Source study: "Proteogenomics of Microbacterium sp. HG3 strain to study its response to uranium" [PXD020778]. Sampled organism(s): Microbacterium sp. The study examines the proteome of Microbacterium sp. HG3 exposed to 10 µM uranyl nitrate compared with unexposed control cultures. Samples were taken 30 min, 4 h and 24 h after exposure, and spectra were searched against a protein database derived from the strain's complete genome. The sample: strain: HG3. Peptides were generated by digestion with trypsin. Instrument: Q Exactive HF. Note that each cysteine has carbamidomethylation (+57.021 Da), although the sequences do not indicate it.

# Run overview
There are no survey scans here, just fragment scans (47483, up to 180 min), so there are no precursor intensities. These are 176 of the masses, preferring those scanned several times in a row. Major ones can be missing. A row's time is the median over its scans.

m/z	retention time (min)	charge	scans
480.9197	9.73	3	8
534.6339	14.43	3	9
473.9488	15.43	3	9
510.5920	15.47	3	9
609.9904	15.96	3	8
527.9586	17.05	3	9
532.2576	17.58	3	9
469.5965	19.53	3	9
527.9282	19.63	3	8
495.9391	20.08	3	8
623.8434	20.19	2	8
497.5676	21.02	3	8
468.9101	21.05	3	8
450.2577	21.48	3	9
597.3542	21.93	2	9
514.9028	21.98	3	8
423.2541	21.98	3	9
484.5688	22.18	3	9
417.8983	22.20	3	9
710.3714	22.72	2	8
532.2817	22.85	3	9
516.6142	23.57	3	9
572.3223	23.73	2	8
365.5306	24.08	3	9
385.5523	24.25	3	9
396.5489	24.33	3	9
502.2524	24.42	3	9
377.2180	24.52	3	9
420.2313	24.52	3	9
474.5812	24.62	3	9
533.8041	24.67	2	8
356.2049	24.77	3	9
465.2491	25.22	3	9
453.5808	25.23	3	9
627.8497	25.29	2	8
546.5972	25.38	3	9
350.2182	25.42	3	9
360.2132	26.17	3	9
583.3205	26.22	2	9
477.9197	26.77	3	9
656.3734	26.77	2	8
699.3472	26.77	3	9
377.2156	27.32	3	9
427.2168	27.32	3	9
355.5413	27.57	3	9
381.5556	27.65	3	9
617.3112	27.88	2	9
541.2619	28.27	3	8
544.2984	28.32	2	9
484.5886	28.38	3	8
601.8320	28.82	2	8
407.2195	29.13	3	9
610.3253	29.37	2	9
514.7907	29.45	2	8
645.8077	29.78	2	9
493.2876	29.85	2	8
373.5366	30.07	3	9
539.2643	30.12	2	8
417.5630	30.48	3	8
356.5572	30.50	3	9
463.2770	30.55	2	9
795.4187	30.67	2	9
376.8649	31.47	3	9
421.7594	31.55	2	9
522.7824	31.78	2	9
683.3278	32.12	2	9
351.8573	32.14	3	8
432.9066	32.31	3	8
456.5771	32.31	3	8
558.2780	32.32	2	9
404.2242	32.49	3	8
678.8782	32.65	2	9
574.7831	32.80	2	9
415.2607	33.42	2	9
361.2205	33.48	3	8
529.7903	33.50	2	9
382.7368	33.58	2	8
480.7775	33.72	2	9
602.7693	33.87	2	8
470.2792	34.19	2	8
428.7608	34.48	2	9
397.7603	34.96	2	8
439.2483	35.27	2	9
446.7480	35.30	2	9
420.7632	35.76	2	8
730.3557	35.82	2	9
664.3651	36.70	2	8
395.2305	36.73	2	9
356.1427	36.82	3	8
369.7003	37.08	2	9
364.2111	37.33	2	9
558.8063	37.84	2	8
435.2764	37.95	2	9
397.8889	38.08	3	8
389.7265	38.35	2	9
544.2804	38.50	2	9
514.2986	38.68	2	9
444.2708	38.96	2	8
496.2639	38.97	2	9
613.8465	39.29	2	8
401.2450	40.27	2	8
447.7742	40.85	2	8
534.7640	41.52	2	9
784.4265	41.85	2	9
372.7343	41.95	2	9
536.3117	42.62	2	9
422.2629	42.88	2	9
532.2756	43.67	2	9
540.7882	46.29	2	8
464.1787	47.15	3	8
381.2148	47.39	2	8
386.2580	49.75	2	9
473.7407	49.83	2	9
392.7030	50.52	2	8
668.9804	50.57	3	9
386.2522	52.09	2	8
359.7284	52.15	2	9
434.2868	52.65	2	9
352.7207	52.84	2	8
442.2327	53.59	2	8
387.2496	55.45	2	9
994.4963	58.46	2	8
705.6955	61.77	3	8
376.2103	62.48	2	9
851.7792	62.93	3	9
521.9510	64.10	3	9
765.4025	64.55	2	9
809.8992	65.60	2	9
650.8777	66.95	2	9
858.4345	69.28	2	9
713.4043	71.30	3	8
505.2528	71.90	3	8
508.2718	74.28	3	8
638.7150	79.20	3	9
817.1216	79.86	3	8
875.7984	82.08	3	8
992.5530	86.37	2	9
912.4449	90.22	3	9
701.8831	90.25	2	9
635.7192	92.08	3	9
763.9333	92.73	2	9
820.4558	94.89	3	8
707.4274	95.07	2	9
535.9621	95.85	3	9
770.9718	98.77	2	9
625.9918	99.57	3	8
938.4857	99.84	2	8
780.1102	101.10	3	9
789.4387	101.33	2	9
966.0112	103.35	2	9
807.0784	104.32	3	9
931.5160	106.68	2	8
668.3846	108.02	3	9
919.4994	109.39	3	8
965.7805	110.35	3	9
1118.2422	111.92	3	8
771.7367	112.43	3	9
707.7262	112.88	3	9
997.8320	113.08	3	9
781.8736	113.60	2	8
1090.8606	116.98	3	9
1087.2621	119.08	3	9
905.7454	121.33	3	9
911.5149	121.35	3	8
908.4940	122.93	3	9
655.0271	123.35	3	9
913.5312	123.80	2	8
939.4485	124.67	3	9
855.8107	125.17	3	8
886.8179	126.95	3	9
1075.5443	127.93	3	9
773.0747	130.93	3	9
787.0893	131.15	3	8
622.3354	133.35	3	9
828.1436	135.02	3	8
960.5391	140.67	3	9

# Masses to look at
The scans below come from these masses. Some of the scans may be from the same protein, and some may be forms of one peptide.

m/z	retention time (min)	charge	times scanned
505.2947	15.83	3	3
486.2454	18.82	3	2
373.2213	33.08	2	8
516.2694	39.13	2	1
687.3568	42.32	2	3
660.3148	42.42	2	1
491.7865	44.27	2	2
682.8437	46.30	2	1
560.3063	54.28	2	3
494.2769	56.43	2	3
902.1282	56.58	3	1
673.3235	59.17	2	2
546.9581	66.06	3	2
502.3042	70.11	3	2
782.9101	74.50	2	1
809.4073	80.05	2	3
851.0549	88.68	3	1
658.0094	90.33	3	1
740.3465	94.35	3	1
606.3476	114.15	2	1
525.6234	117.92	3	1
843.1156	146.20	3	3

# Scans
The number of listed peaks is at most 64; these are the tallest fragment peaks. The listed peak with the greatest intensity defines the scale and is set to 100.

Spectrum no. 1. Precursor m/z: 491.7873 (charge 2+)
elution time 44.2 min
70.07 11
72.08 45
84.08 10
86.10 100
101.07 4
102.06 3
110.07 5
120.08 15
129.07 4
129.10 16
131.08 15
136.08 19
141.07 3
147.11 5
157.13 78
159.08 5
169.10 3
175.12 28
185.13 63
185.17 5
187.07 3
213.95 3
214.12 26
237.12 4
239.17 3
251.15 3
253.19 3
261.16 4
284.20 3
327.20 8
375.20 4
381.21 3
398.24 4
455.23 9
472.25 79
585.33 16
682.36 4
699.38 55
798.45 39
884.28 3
Leading candidate: ALVNLPAER - 99%
Ions assigned:
| m/z | ion |
|---|---|
| 70.07 | imm. P |
| 72.08 | imm. V |
| 86.10 | imm. L/I |
| 102.06 | imm. E |
| 157.13 | a2 |
| 169.10 | internal PA |
| 175.12 | y1 |
| 185.13 | b2 |
| 214.12 | internal VN |
| 284.20 | b3 |
| 327.20 | internal LVN |
| 375.20 | y3 |
| 381.21 | b4-NH3 |
| 398.24 | b4 |
| 455.23 | y4-NH3 |
| 472.25 | y4 |
| 585.33 | y5 |
| 682.36 | y6-NH3 |
| 699.38 | y6 |
| 798.45 | y7 |

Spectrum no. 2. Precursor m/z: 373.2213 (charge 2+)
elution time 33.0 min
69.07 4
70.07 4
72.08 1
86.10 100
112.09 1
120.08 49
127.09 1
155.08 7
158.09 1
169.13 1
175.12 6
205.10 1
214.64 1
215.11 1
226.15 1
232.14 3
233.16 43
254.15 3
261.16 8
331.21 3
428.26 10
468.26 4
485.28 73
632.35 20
Leading candidate: IFGPVGR - 99%
Protein: 50S ribosomal protein L14 (rplN, A0ACD4B3V3, Microbacterium maritypicum)
Ions assigned:
| m/z | ion |
|---|---|
| 70.07 | imm. P |
| 72.08 | imm. V |
| 86.10 | imm. L/I |
| 112.09 | imm. R-NH3 |
| 120.08 | imm. F |
| 127.09 | internal GP-CO |
| 155.08 | internal GP |
| 158.09 | y1-NH3 |
| 175.12 | y1 |
| 205.10 | internal FG |
| 214.64 | y4^2+ |
| 215.11 | y2-NH3 |
| 232.14 | y2 |
| 233.16 | a2 |
| 254.15 | internal GPV |
| 261.16 | b2 |
| 331.21 | y3 |
| 428.26 | y4 |
| 468.26 | y5-NH3 |
| 485.28 | y5 |
| 632.35 | y6 |

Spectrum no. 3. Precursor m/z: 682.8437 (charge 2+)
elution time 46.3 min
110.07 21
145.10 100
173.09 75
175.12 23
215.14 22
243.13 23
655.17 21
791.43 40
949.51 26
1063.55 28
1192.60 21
Leading candidate: TAENGTGPFTLTR - 90%
Protein: ABC transporter substrate-binding protein (F6W70_06190, A0AAD3ZZX5, Microbacterium maritypicum)
Ions assigned:
| m/z | ion |
|---|---|
| 145.10 | a2 |
| 173.09 | b2 |
| 175.12 | y1 |
| 215.14 | internal TL |
| 791.43 | y7 |
| 949.51 | y9 |
| 1063.55 | y10 |
| 1192.60 | y11 |

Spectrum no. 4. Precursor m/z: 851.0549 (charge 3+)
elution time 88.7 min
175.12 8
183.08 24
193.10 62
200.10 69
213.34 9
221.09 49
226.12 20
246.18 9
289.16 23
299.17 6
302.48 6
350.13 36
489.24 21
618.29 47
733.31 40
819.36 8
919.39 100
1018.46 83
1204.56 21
Leading candidate: GYEVDSSVIDGPQSVVWDEAENR - 90%
Protein: Ornithine carbamoyltransferase (argF, A0ACD4B9J5, Microbacterium maritypicum)
Ions assigned:
| m/z | ion |
|---|---|
| 175.12 | y1 |
| 193.10 | a2 |
| 221.09 | b2 |
| 226.12 | internal PQ |
| 289.16 | y2 |
| 350.13 | b3 |
| 489.24 | y4 |
| 618.29 | y5 |
| 733.31 | y6 |
| 919.39 | y7 |
| 1018.46 | y8 |
| 1204.56 | y10 |

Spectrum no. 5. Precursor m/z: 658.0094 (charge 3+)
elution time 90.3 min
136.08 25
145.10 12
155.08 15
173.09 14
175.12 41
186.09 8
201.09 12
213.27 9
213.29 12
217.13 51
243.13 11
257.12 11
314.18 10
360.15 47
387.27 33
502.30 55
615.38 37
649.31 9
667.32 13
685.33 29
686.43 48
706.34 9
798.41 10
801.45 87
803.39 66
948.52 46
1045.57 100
Leading candidate: TAGQAQGAIEPFDAIDVIR - 99%
Ions assigned:
| m/z | ion |
|---|---|
| 145.10 | a2 |
| 155.08 | b2-H2O |
| 173.09 | b2 |
| 175.12 | y1 |
| 186.09 | internal GQ |
| 243.13 | internal IE |
| 257.12 | internal AGQ |
| 360.15 | internal PFD |
| 387.27 | y3 |
| 502.30 | y4 |
| 615.38 | y5 |
| 667.32 | b8-H2O |
| 685.33 | b8 |
| 686.43 | y6 |
| 798.41 | b9 |
| 801.45 | y7 |
| 948.52 | y8 |
| 1045.57 | y9 |

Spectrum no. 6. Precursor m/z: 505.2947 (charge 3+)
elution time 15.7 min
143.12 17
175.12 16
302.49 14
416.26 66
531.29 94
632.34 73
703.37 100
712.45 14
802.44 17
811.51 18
Leading candidate: AGKKDVLVATDVAAR - 90%
Ions assigned:
| m/z | ion |
|---|---|
| 175.12 | y1 |
| 416.26 | y4 |
| 531.29 | y5 |
| 632.34 | y6 |
| 703.37 | y7 |
| 802.44 | y8 |
| 811.51 | b8 |

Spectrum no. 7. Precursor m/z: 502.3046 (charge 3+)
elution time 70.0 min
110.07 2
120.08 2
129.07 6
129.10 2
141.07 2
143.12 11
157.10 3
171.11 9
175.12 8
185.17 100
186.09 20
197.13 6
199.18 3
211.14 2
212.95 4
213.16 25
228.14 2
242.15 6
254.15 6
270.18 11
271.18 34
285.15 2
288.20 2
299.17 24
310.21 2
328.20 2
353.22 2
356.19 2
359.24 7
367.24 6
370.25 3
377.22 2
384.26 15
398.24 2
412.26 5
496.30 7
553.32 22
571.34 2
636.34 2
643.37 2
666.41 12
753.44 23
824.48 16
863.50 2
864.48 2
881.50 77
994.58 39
Leading candidate: IVGAGLLGASIGHALR - 99%
Protein: Prephenate dehydrogenase (F6W70_10685, A0AAD3X5V1, Microbacterium maritypicum)
Ions assigned:
| m/z | ion |
|---|---|
| 110.07 | imm. H |
| 129.07 | internal GA |
| 129.10 | internal VG-CO |
| 143.12 | internal GL-CO |
| 157.10 | internal VG |
| 171.11 | internal GL |
| 175.12 | y1 |
| 185.17 | a2 |
| 186.09 | internal GAG |
| 213.16 | b2 |
| 228.14 | internal VGA |
| 242.15 | internal AGL |
| 270.18 | b3 |
| 271.18 | y2-NH3 |
| 285.15 | internal VGAG |
| 288.20 | y2 |
| 299.17 | internal GAGL |
| 359.24 | y3 |
| 370.25 | a5 |
| 377.22 | y7^2+ |
| 398.24 | b5 |
| 496.30 | y4 |
| 553.32 | y5 |
| 666.41 | y6 |
| 753.44 | y7 |
| 824.48 | y8 |
| 864.48 | y9-NH3 |
| 881.50 | y9 |
| 994.58 | y10 |

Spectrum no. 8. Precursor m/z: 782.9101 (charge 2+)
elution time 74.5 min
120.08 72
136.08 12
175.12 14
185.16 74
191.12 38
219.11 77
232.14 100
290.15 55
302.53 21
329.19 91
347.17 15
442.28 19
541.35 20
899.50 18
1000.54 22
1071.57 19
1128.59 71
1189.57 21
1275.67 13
Leading candidate: FAAFGATDSGVVLPGR - 99%
Ions assigned:
| m/z | ion |
|---|---|
| 120.08 | imm. F |
| 175.12 | y1 |
| 191.12 | a2 |
| 219.11 | b2 |
| 232.14 | y2 |
| 290.15 | b3 |
| 329.19 | y3 |
| 442.28 | y4 |
| 541.35 | y5 |
| 899.50 | y9 |
| 1000.54 | y10 |
| 1071.57 | y11 |
| 1275.67 | y13 |

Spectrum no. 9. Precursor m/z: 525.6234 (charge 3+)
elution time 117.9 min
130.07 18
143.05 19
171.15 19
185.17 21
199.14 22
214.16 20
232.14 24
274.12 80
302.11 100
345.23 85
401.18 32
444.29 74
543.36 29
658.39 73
Leading candidate: EWVVIDATDVVLGR isolated at M+3 - 90%
Protein: Large ribosomal subunit protein uL13 (rplM, A0A147EV76, Microbacterium testaceum)
Ions assigned:
| m/z | ion |
|---|---|
| 171.15 | internal VV-CO |
| 199.14 | internal VV |
| 232.14 | y2 |
| 345.23 | y3 |
| 444.29 | y4 |
| 543.36 | y5 |
| 658.39 | y6 |

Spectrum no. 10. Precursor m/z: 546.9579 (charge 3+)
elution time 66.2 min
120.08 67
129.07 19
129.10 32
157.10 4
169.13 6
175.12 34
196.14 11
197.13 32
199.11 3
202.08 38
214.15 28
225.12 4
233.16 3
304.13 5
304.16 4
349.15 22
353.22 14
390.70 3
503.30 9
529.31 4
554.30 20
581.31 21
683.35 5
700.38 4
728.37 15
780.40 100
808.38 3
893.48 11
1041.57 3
Leading candidate: QIGVSNFLPEHLER - 90%
Protein: Aldo/keto reductase (PWF71_07550, A0AAJ5VE29, Microbacterium maritypicum)
Ions assigned:
| m/z | ion |
|---|---|
| 120.08 | imm. F |
| 129.10 | internal GV-CO |
| 157.10 | internal GV |
| 175.12 | y1 |
| 202.08 | internal SN |
| 214.15 | a2 |
| 225.12 | b2-NH3 |
| 304.16 | y2 |
| 349.15 | internal SNF |
| 390.70 | y6^2+ |
| 554.30 | y4 |
| 581.31 | b6-H2O |
| 728.37 | b7-H2O |
| 780.40 | y6 |
| 893.48 | y7 |

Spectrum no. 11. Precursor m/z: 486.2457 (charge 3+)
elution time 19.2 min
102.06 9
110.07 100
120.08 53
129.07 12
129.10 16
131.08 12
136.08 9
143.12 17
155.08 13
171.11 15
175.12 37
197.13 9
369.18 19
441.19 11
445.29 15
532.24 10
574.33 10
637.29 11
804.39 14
Leading candidate: unassigned

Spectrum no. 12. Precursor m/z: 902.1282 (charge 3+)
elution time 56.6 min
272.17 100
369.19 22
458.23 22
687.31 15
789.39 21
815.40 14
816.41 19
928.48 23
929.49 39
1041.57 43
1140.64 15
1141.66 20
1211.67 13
Leading candidate: RPDGSYIKFDENAAVILKNDGEPR - 90%
Protein: 50S ribosomal protein L14 (rplN, A0ACD4B3V3, Microbacterium maritypicum)
Ions assigned:
| m/z | ion |
|---|---|
| 272.17 | y2 |
| 369.19 | b3 |
| 458.23 | y4 |
| 687.31 | y6 |
| 789.39 | b7 |
| 815.40 | y7 |
| 928.48 | y8 |
| 1041.57 | y9 |
| 1140.64 | y10 |
| 1141.66 | y10 M+1 |
| 1211.67 | y11 |

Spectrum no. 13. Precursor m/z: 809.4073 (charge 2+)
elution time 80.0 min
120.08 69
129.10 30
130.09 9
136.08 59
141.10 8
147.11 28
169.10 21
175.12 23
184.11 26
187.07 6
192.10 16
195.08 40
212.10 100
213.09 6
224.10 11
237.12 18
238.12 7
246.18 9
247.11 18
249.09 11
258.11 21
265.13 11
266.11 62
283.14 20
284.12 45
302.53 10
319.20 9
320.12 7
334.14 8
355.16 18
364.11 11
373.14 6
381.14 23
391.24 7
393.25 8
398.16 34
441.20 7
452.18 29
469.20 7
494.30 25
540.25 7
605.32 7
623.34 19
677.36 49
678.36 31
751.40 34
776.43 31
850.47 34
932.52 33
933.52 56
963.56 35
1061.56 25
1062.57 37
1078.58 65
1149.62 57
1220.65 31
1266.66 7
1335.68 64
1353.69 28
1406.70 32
Leading candidate: NPADAADLVQETFVK - 99%
Protein: Sigma-70 family RNA polymerase sigma factor (NMQ05_11200, A0ACD4BC03, Microbacterium maritypicum)
Ions assigned:
| m/z | ion |
|---|---|
| 120.08 | imm. F |
| 129.10 | y1-H2O |
| 130.09 | y1-NH3 |
| 141.10 | internal PA-CO |
| 147.11 | y1 |
| 169.10 | internal PA |
| 184.11 | a2 |
| 187.07 | internal AD |
| 195.08 | b2-NH3 |
| 212.10 | b2 |
| 246.18 | y2 |
| 258.11 | internal QE |
| 265.13 | b3-H2O |
| 266.11 | b3-NH3 |
| 283.14 | b3 |
| 284.12 | internal PAD |
| 355.16 | internal PADA |
| 373.14 | internal DAAD |
| 381.14 | b4-NH3 |
| 393.25 | y3 |
| 398.16 | b4 |
| 452.18 | b5-NH3 |
| 469.20 | b5 |
| 494.30 | y4 |
| 540.25 | b6 |
| 623.34 | y5 |
| 751.40 | y6 |
| 850.47 | y7 |
| 963.56 | y8 |
| 1061.56 | y9-NH3 |
| 1078.58 | y9 |
| 1149.62 | y10 |
| 1220.65 | y11 |
| 1335.68 | y12 |
| 1406.70 | y13 |

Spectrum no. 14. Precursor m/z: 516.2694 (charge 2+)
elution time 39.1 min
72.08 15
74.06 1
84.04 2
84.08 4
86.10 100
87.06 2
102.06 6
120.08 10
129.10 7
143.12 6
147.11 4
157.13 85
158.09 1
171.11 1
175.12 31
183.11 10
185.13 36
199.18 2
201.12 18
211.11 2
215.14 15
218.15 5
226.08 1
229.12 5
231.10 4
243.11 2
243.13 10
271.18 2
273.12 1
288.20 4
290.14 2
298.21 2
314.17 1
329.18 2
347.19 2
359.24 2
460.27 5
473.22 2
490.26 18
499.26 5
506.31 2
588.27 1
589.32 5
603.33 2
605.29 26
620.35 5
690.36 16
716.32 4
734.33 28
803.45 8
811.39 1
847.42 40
Leading candidate: AILEDSIDR - 90%
Ions assigned:
| m/z | ion |
|---|---|
| 84.04 | imm. E-H2O |
| 86.10 | imm. L/I |
| 102.06 | imm. E |
| 157.13 | a2 |
| 158.09 | y1-NH3 |
| 175.12 | y1 |
| 183.11 | internal SI-H2O |
| 185.13 | b2 |
| 201.12 | internal SI |
| 215.14 | internal LE-CO |
| 229.12 | internal ID |
| 243.13 | internal LE |
| 273.12 | y2-NH3 |
| 290.14 | y2 |
| 298.21 | b3 |
| 490.26 | y4 |
| 588.27 | y5-NH3 |
| 605.29 | y5 |
| 716.32 | y6-H2O |
| 734.33 | y6 |
| 847.42 | y7 |

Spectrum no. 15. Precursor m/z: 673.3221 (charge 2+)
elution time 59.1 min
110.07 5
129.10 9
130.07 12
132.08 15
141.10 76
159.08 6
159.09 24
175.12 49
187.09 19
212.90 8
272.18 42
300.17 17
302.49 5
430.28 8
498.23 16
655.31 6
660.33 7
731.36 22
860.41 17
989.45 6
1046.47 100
Leading candidate: LWGEEADDALAR - 99%
Protein: Methyltransferase (MLI01_01800, A0A4Y4B0F7, Microbacterium maritypicum)
Ions assigned:
| m/z | ion |
|---|---|
| 159.09 | imm. W |
| 175.12 | y1 |
| 272.18 | a2 |
| 300.17 | b2 |
| 430.28 | y4 |
| 660.33 | y6 |
| 731.36 | y7 |
| 860.41 | y8 |
| 989.45 | y9 |
| 1046.47 | y10 |

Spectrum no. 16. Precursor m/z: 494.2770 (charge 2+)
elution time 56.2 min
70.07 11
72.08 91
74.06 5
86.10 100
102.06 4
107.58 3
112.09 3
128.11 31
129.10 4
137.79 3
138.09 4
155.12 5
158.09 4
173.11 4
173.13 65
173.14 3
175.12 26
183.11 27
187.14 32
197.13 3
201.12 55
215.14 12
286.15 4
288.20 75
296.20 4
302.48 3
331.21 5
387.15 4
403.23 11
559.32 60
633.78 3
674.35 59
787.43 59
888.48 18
Leading candidate: VTLDGVDLR - 99%
Protein: ABC transporter ATP-binding protein (PWF71_04830, A0AAJ5VCY7, Microbacterium maritypicum)
Ions assigned:
| m/z | ion |
|---|---|
| 72.08 | imm. V |
| 74.06 | imm. T |
| 86.10 | imm. L/I |
| 112.09 | imm. R-NH3 |
| 158.09 | y1-NH3 |
| 173.13 | a2 |
| 175.12 | y1 |
| 183.11 | b2-H2O |
| 187.14 | internal TL-CO |
| 197.13 | internal TL-H2O |
| 201.12 | b2 |
| 215.14 | internal TL |
| 288.20 | y2 |
| 296.20 | b3-H2O |
| 387.15 | internal DGVD |
| 403.23 | y3 |
| 559.32 | y5 |
| 674.35 | y6 |
| 787.43 | y7 |
| 888.48 | y8 |

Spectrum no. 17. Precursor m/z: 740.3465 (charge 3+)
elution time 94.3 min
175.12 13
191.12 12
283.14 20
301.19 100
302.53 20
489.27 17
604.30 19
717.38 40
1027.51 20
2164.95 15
Leading candidate: GPYAADGAEGFGVYFIDSTPGK - 60%; else something unlisted - 40%
Ions assigned:
| m/z | ion |
|---|---|
| 301.19 | y3 |
| 489.27 | y5 |
| 604.30 | y6 |
| 717.38 | y7 |
| 1027.51 | y9 |

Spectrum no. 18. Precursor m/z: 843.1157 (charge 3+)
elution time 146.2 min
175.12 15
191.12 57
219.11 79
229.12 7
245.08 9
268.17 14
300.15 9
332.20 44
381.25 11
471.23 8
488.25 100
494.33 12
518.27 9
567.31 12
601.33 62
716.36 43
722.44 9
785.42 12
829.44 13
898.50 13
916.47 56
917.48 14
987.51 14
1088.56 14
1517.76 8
Leading candidate: AFLADPAVLILDEATASLDIPSER - 99%
Protein: ABC transporter ATP-binding protein (PWF71_04830, A0AAJ5VCY7, Microbacterium maritypicum)
Ions assigned:
| m/z | ion |
|---|---|
| 175.12 | y1 |
| 191.12 | a2 |
| 219.11 | b2 |
| 229.12 | internal LD |
| 245.08 | internal DE |
| 268.17 | internal PAV |
| 300.15 | internal LAD |
| 332.20 | b3 |
| 381.25 | internal PAVL |
| 471.23 | y4-NH3 |
| 488.25 | y4 |
| 494.33 | internal PAVLI |
| 518.27 | b5 |
| 601.33 | y5 |
| 716.36 | y6 |
| 785.42 | b8 |
| 829.44 | y7 |
| 898.50 | b9 |
| 916.47 | y8 |
| 987.51 | y9 |
| 1088.56 | y10 |

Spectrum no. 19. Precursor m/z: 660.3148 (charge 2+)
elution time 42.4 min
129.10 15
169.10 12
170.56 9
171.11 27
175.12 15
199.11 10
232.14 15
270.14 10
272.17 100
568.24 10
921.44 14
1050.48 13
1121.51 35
Leading candidate: TPAEEFNEAVGR - 90%
Ions assigned:
| m/z | ion |
|---|---|
| 169.10 | internal PA |
| 171.11 | a2 |
| 175.12 | y1 |
| 199.11 | b2 |
| 232.14 | y2 |
| 270.14 | b3 |
| 921.44 | y8 |
| 1050.48 | y9 |
| 1121.51 | y10 |

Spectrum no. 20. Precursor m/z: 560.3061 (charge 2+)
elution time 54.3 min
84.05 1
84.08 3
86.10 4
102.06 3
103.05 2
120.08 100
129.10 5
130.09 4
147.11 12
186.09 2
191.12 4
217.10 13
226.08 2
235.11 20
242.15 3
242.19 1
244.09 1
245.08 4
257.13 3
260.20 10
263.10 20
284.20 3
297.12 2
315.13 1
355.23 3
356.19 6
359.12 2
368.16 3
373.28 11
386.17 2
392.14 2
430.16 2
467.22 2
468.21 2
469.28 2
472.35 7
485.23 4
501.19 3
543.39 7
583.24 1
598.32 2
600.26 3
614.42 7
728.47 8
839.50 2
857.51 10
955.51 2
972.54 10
Leading candidate: FDENAAVILK - 99%
Protein: 50S ribosomal protein L14 (rplN, A0ACD4B3V3, Microbacterium maritypicum)
Ions assigned:
| m/z | ion |
|---|---|
| 84.05 | imm. E-H2O |
| 84.08 | imm. K-NH3 |
| 86.10 | imm. L/I |
| 102.06 | imm. E |
| 120.08 | imm. F |
| 129.10 | y1-H2O |
| 130.09 | y1-NH3 |
| 147.11 | y1 |
| 186.09 | internal NA |
| 226.08 | internal EN-H2O |
| 235.11 | a2 |
| 242.15 | internal AAV |
| 242.19 | y2-H2O |
| 244.09 | internal EN |
| 245.08 | internal DE |
| 257.13 | internal NAA |
| 260.20 | y2 |
| 263.10 | b2 |
| 284.20 | internal AVI |
| 297.12 | internal ENA-H2O |
| 315.13 | internal ENA |
| 355.23 | internal AAVI |
| 356.19 | internal NAAV |
| 359.12 | internal DEN |
| 373.28 | y3 |
| 386.17 | internal ENAA |
| 392.14 | b3 |
| 430.16 | internal DENA |
| 472.35 | y4 |
| 543.39 | y5 |
| 614.42 | y6 |
| 728.47 | y7 |
| 839.50 | y8-H2O |
| 857.51 | y8 |
| 955.51 | y9-NH3 |
| 972.54 | y9 |

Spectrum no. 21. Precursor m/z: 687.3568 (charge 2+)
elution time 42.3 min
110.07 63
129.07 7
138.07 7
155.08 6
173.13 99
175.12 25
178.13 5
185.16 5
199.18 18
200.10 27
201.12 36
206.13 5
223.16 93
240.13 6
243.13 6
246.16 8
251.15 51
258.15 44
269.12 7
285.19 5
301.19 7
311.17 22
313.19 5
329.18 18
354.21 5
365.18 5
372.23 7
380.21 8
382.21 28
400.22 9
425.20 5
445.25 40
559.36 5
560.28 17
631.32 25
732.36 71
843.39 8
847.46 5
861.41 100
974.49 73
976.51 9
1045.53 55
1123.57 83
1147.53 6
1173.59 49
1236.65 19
Leading candidate: SIGAALETADAQAR - 99%
Ions assigned:
| m/z | ion |
|---|---|
| 129.07 | internal GA |
| 173.13 | a2 |
| 175.12 | y1 |
| 200.10 | internal AQ |
| 201.12 | b2 |
| 240.13 | b3-H2O |
| 243.13 | internal LE |
| 246.16 | y2 |
| 258.15 | b3 |
| 301.19 | a4 |
| 311.17 | b4-H2O |
| 313.19 | internal IGAA |
| 329.18 | b4 |
| 372.23 | a5 |
| 382.21 | b5-H2O |
| 400.22 | b5 |
| 445.25 | y4 |
| 560.28 | y5 |
| 631.32 | y6 |
| 732.36 | y7 |
| 843.39 | y8-H2O |
| 861.41 | y8 |
| 974.49 | y9 |
| 1045.53 | y10 |
| 1173.59 | y12 |

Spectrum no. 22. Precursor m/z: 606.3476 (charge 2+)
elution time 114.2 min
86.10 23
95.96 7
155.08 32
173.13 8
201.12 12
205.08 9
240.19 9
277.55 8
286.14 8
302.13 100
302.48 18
Leading candidate: SLVLDGILVPGE - 90%
Protein: Methyltransferase (MLI01_01800, A0A4Y4B0F7, Microbacterium maritypicum)
Ions assigned:
| m/z | ion |
|---|---|
| 86.10 | imm. L/I |
| 155.08 | internal PG |
| 173.13 | a2 |
| 201.12 | b2 |
| 205.08 | y2 |
| 286.14 | internal LDG |
| 302.13 | y3 |

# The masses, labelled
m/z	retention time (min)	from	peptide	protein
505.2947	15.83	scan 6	AGKKDVLVATDVAAR	-
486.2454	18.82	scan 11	no label	-
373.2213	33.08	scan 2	IFGPVGR	rplN
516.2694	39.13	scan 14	AILEDSIDR	-
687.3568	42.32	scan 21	SIGAALETADAQAR	-
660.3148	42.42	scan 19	TPAEEFNEAVGR	-
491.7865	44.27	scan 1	ALVNLPAER	-
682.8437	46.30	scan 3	TAENGTGPFTLTR	ABC transporter substrate-binding protein (A0AAD3ZZX5)
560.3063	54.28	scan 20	FDENAAVILK	rplN
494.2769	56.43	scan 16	VTLDGVDLR	ABC transporter ATP-binding protein (A0AAJ5VCY7)
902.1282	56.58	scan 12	RPDGSYIKFDENAAVILKNDGEPR	rplN
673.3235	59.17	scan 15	LWGEEADDALAR	Methyltransferase (A0A4Y4B0F7)
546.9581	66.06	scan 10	QIGVSNFLPEHLER	Aldo/keto reductase (A0AAJ5VE29)
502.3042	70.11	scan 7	IVGAGLLGASIGHALR	Prephenate dehydrogenase (A0AAD3X5V1)
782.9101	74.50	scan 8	FAAFGATDSGVVLPGR	-
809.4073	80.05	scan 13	NPADAADLVQETFVK	Sigma-70 family RNA polymerase sigma factor (A0ACD4BC03)
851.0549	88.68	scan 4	GYEVDSSVIDGPQSVVWDEAENR	argF
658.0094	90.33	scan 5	TAGQAQGAIEPFDAIDVIR	-
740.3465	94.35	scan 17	GPYAADGAEGFGVYFIDSTPGK (uncertain)	-
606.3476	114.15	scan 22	SLVLDGILVPGE	Methyltransferase (A0A4Y4B0F7)
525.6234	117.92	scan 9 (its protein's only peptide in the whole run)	EWVVIDATDVVLGR isolated at M+3	rplM (rests on one peptide)
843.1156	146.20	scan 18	AFLADPAVLILDEATASLDIPSER	ABC transporter ATP-binding protein (A0AAJ5VCY7)

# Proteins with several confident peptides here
- Scans 2, 12 and 20: 3 peptides of 50S ribosomal protein L14 (rplN, A0ACD4B3V3, Microbacterium maritypicum). These scans cover residues 71-94 and 98-104 of its 122 residues.
- Scans 15 and 22: 2 peptides of Methyltransferase (MLI01_01800, A0A4Y4B0F7, Microbacterium maritypicum). These scans cover residues 37-48 and 492-503 of its 503 residues.
- Scans 16 and 18: 2 peptides of ABC transporter ATP-binding protein (PWF71_04830, A0AAJ5VCY7, Microbacterium maritypicum). These scans cover residues 421-429 and 514-537 of its 604 residues.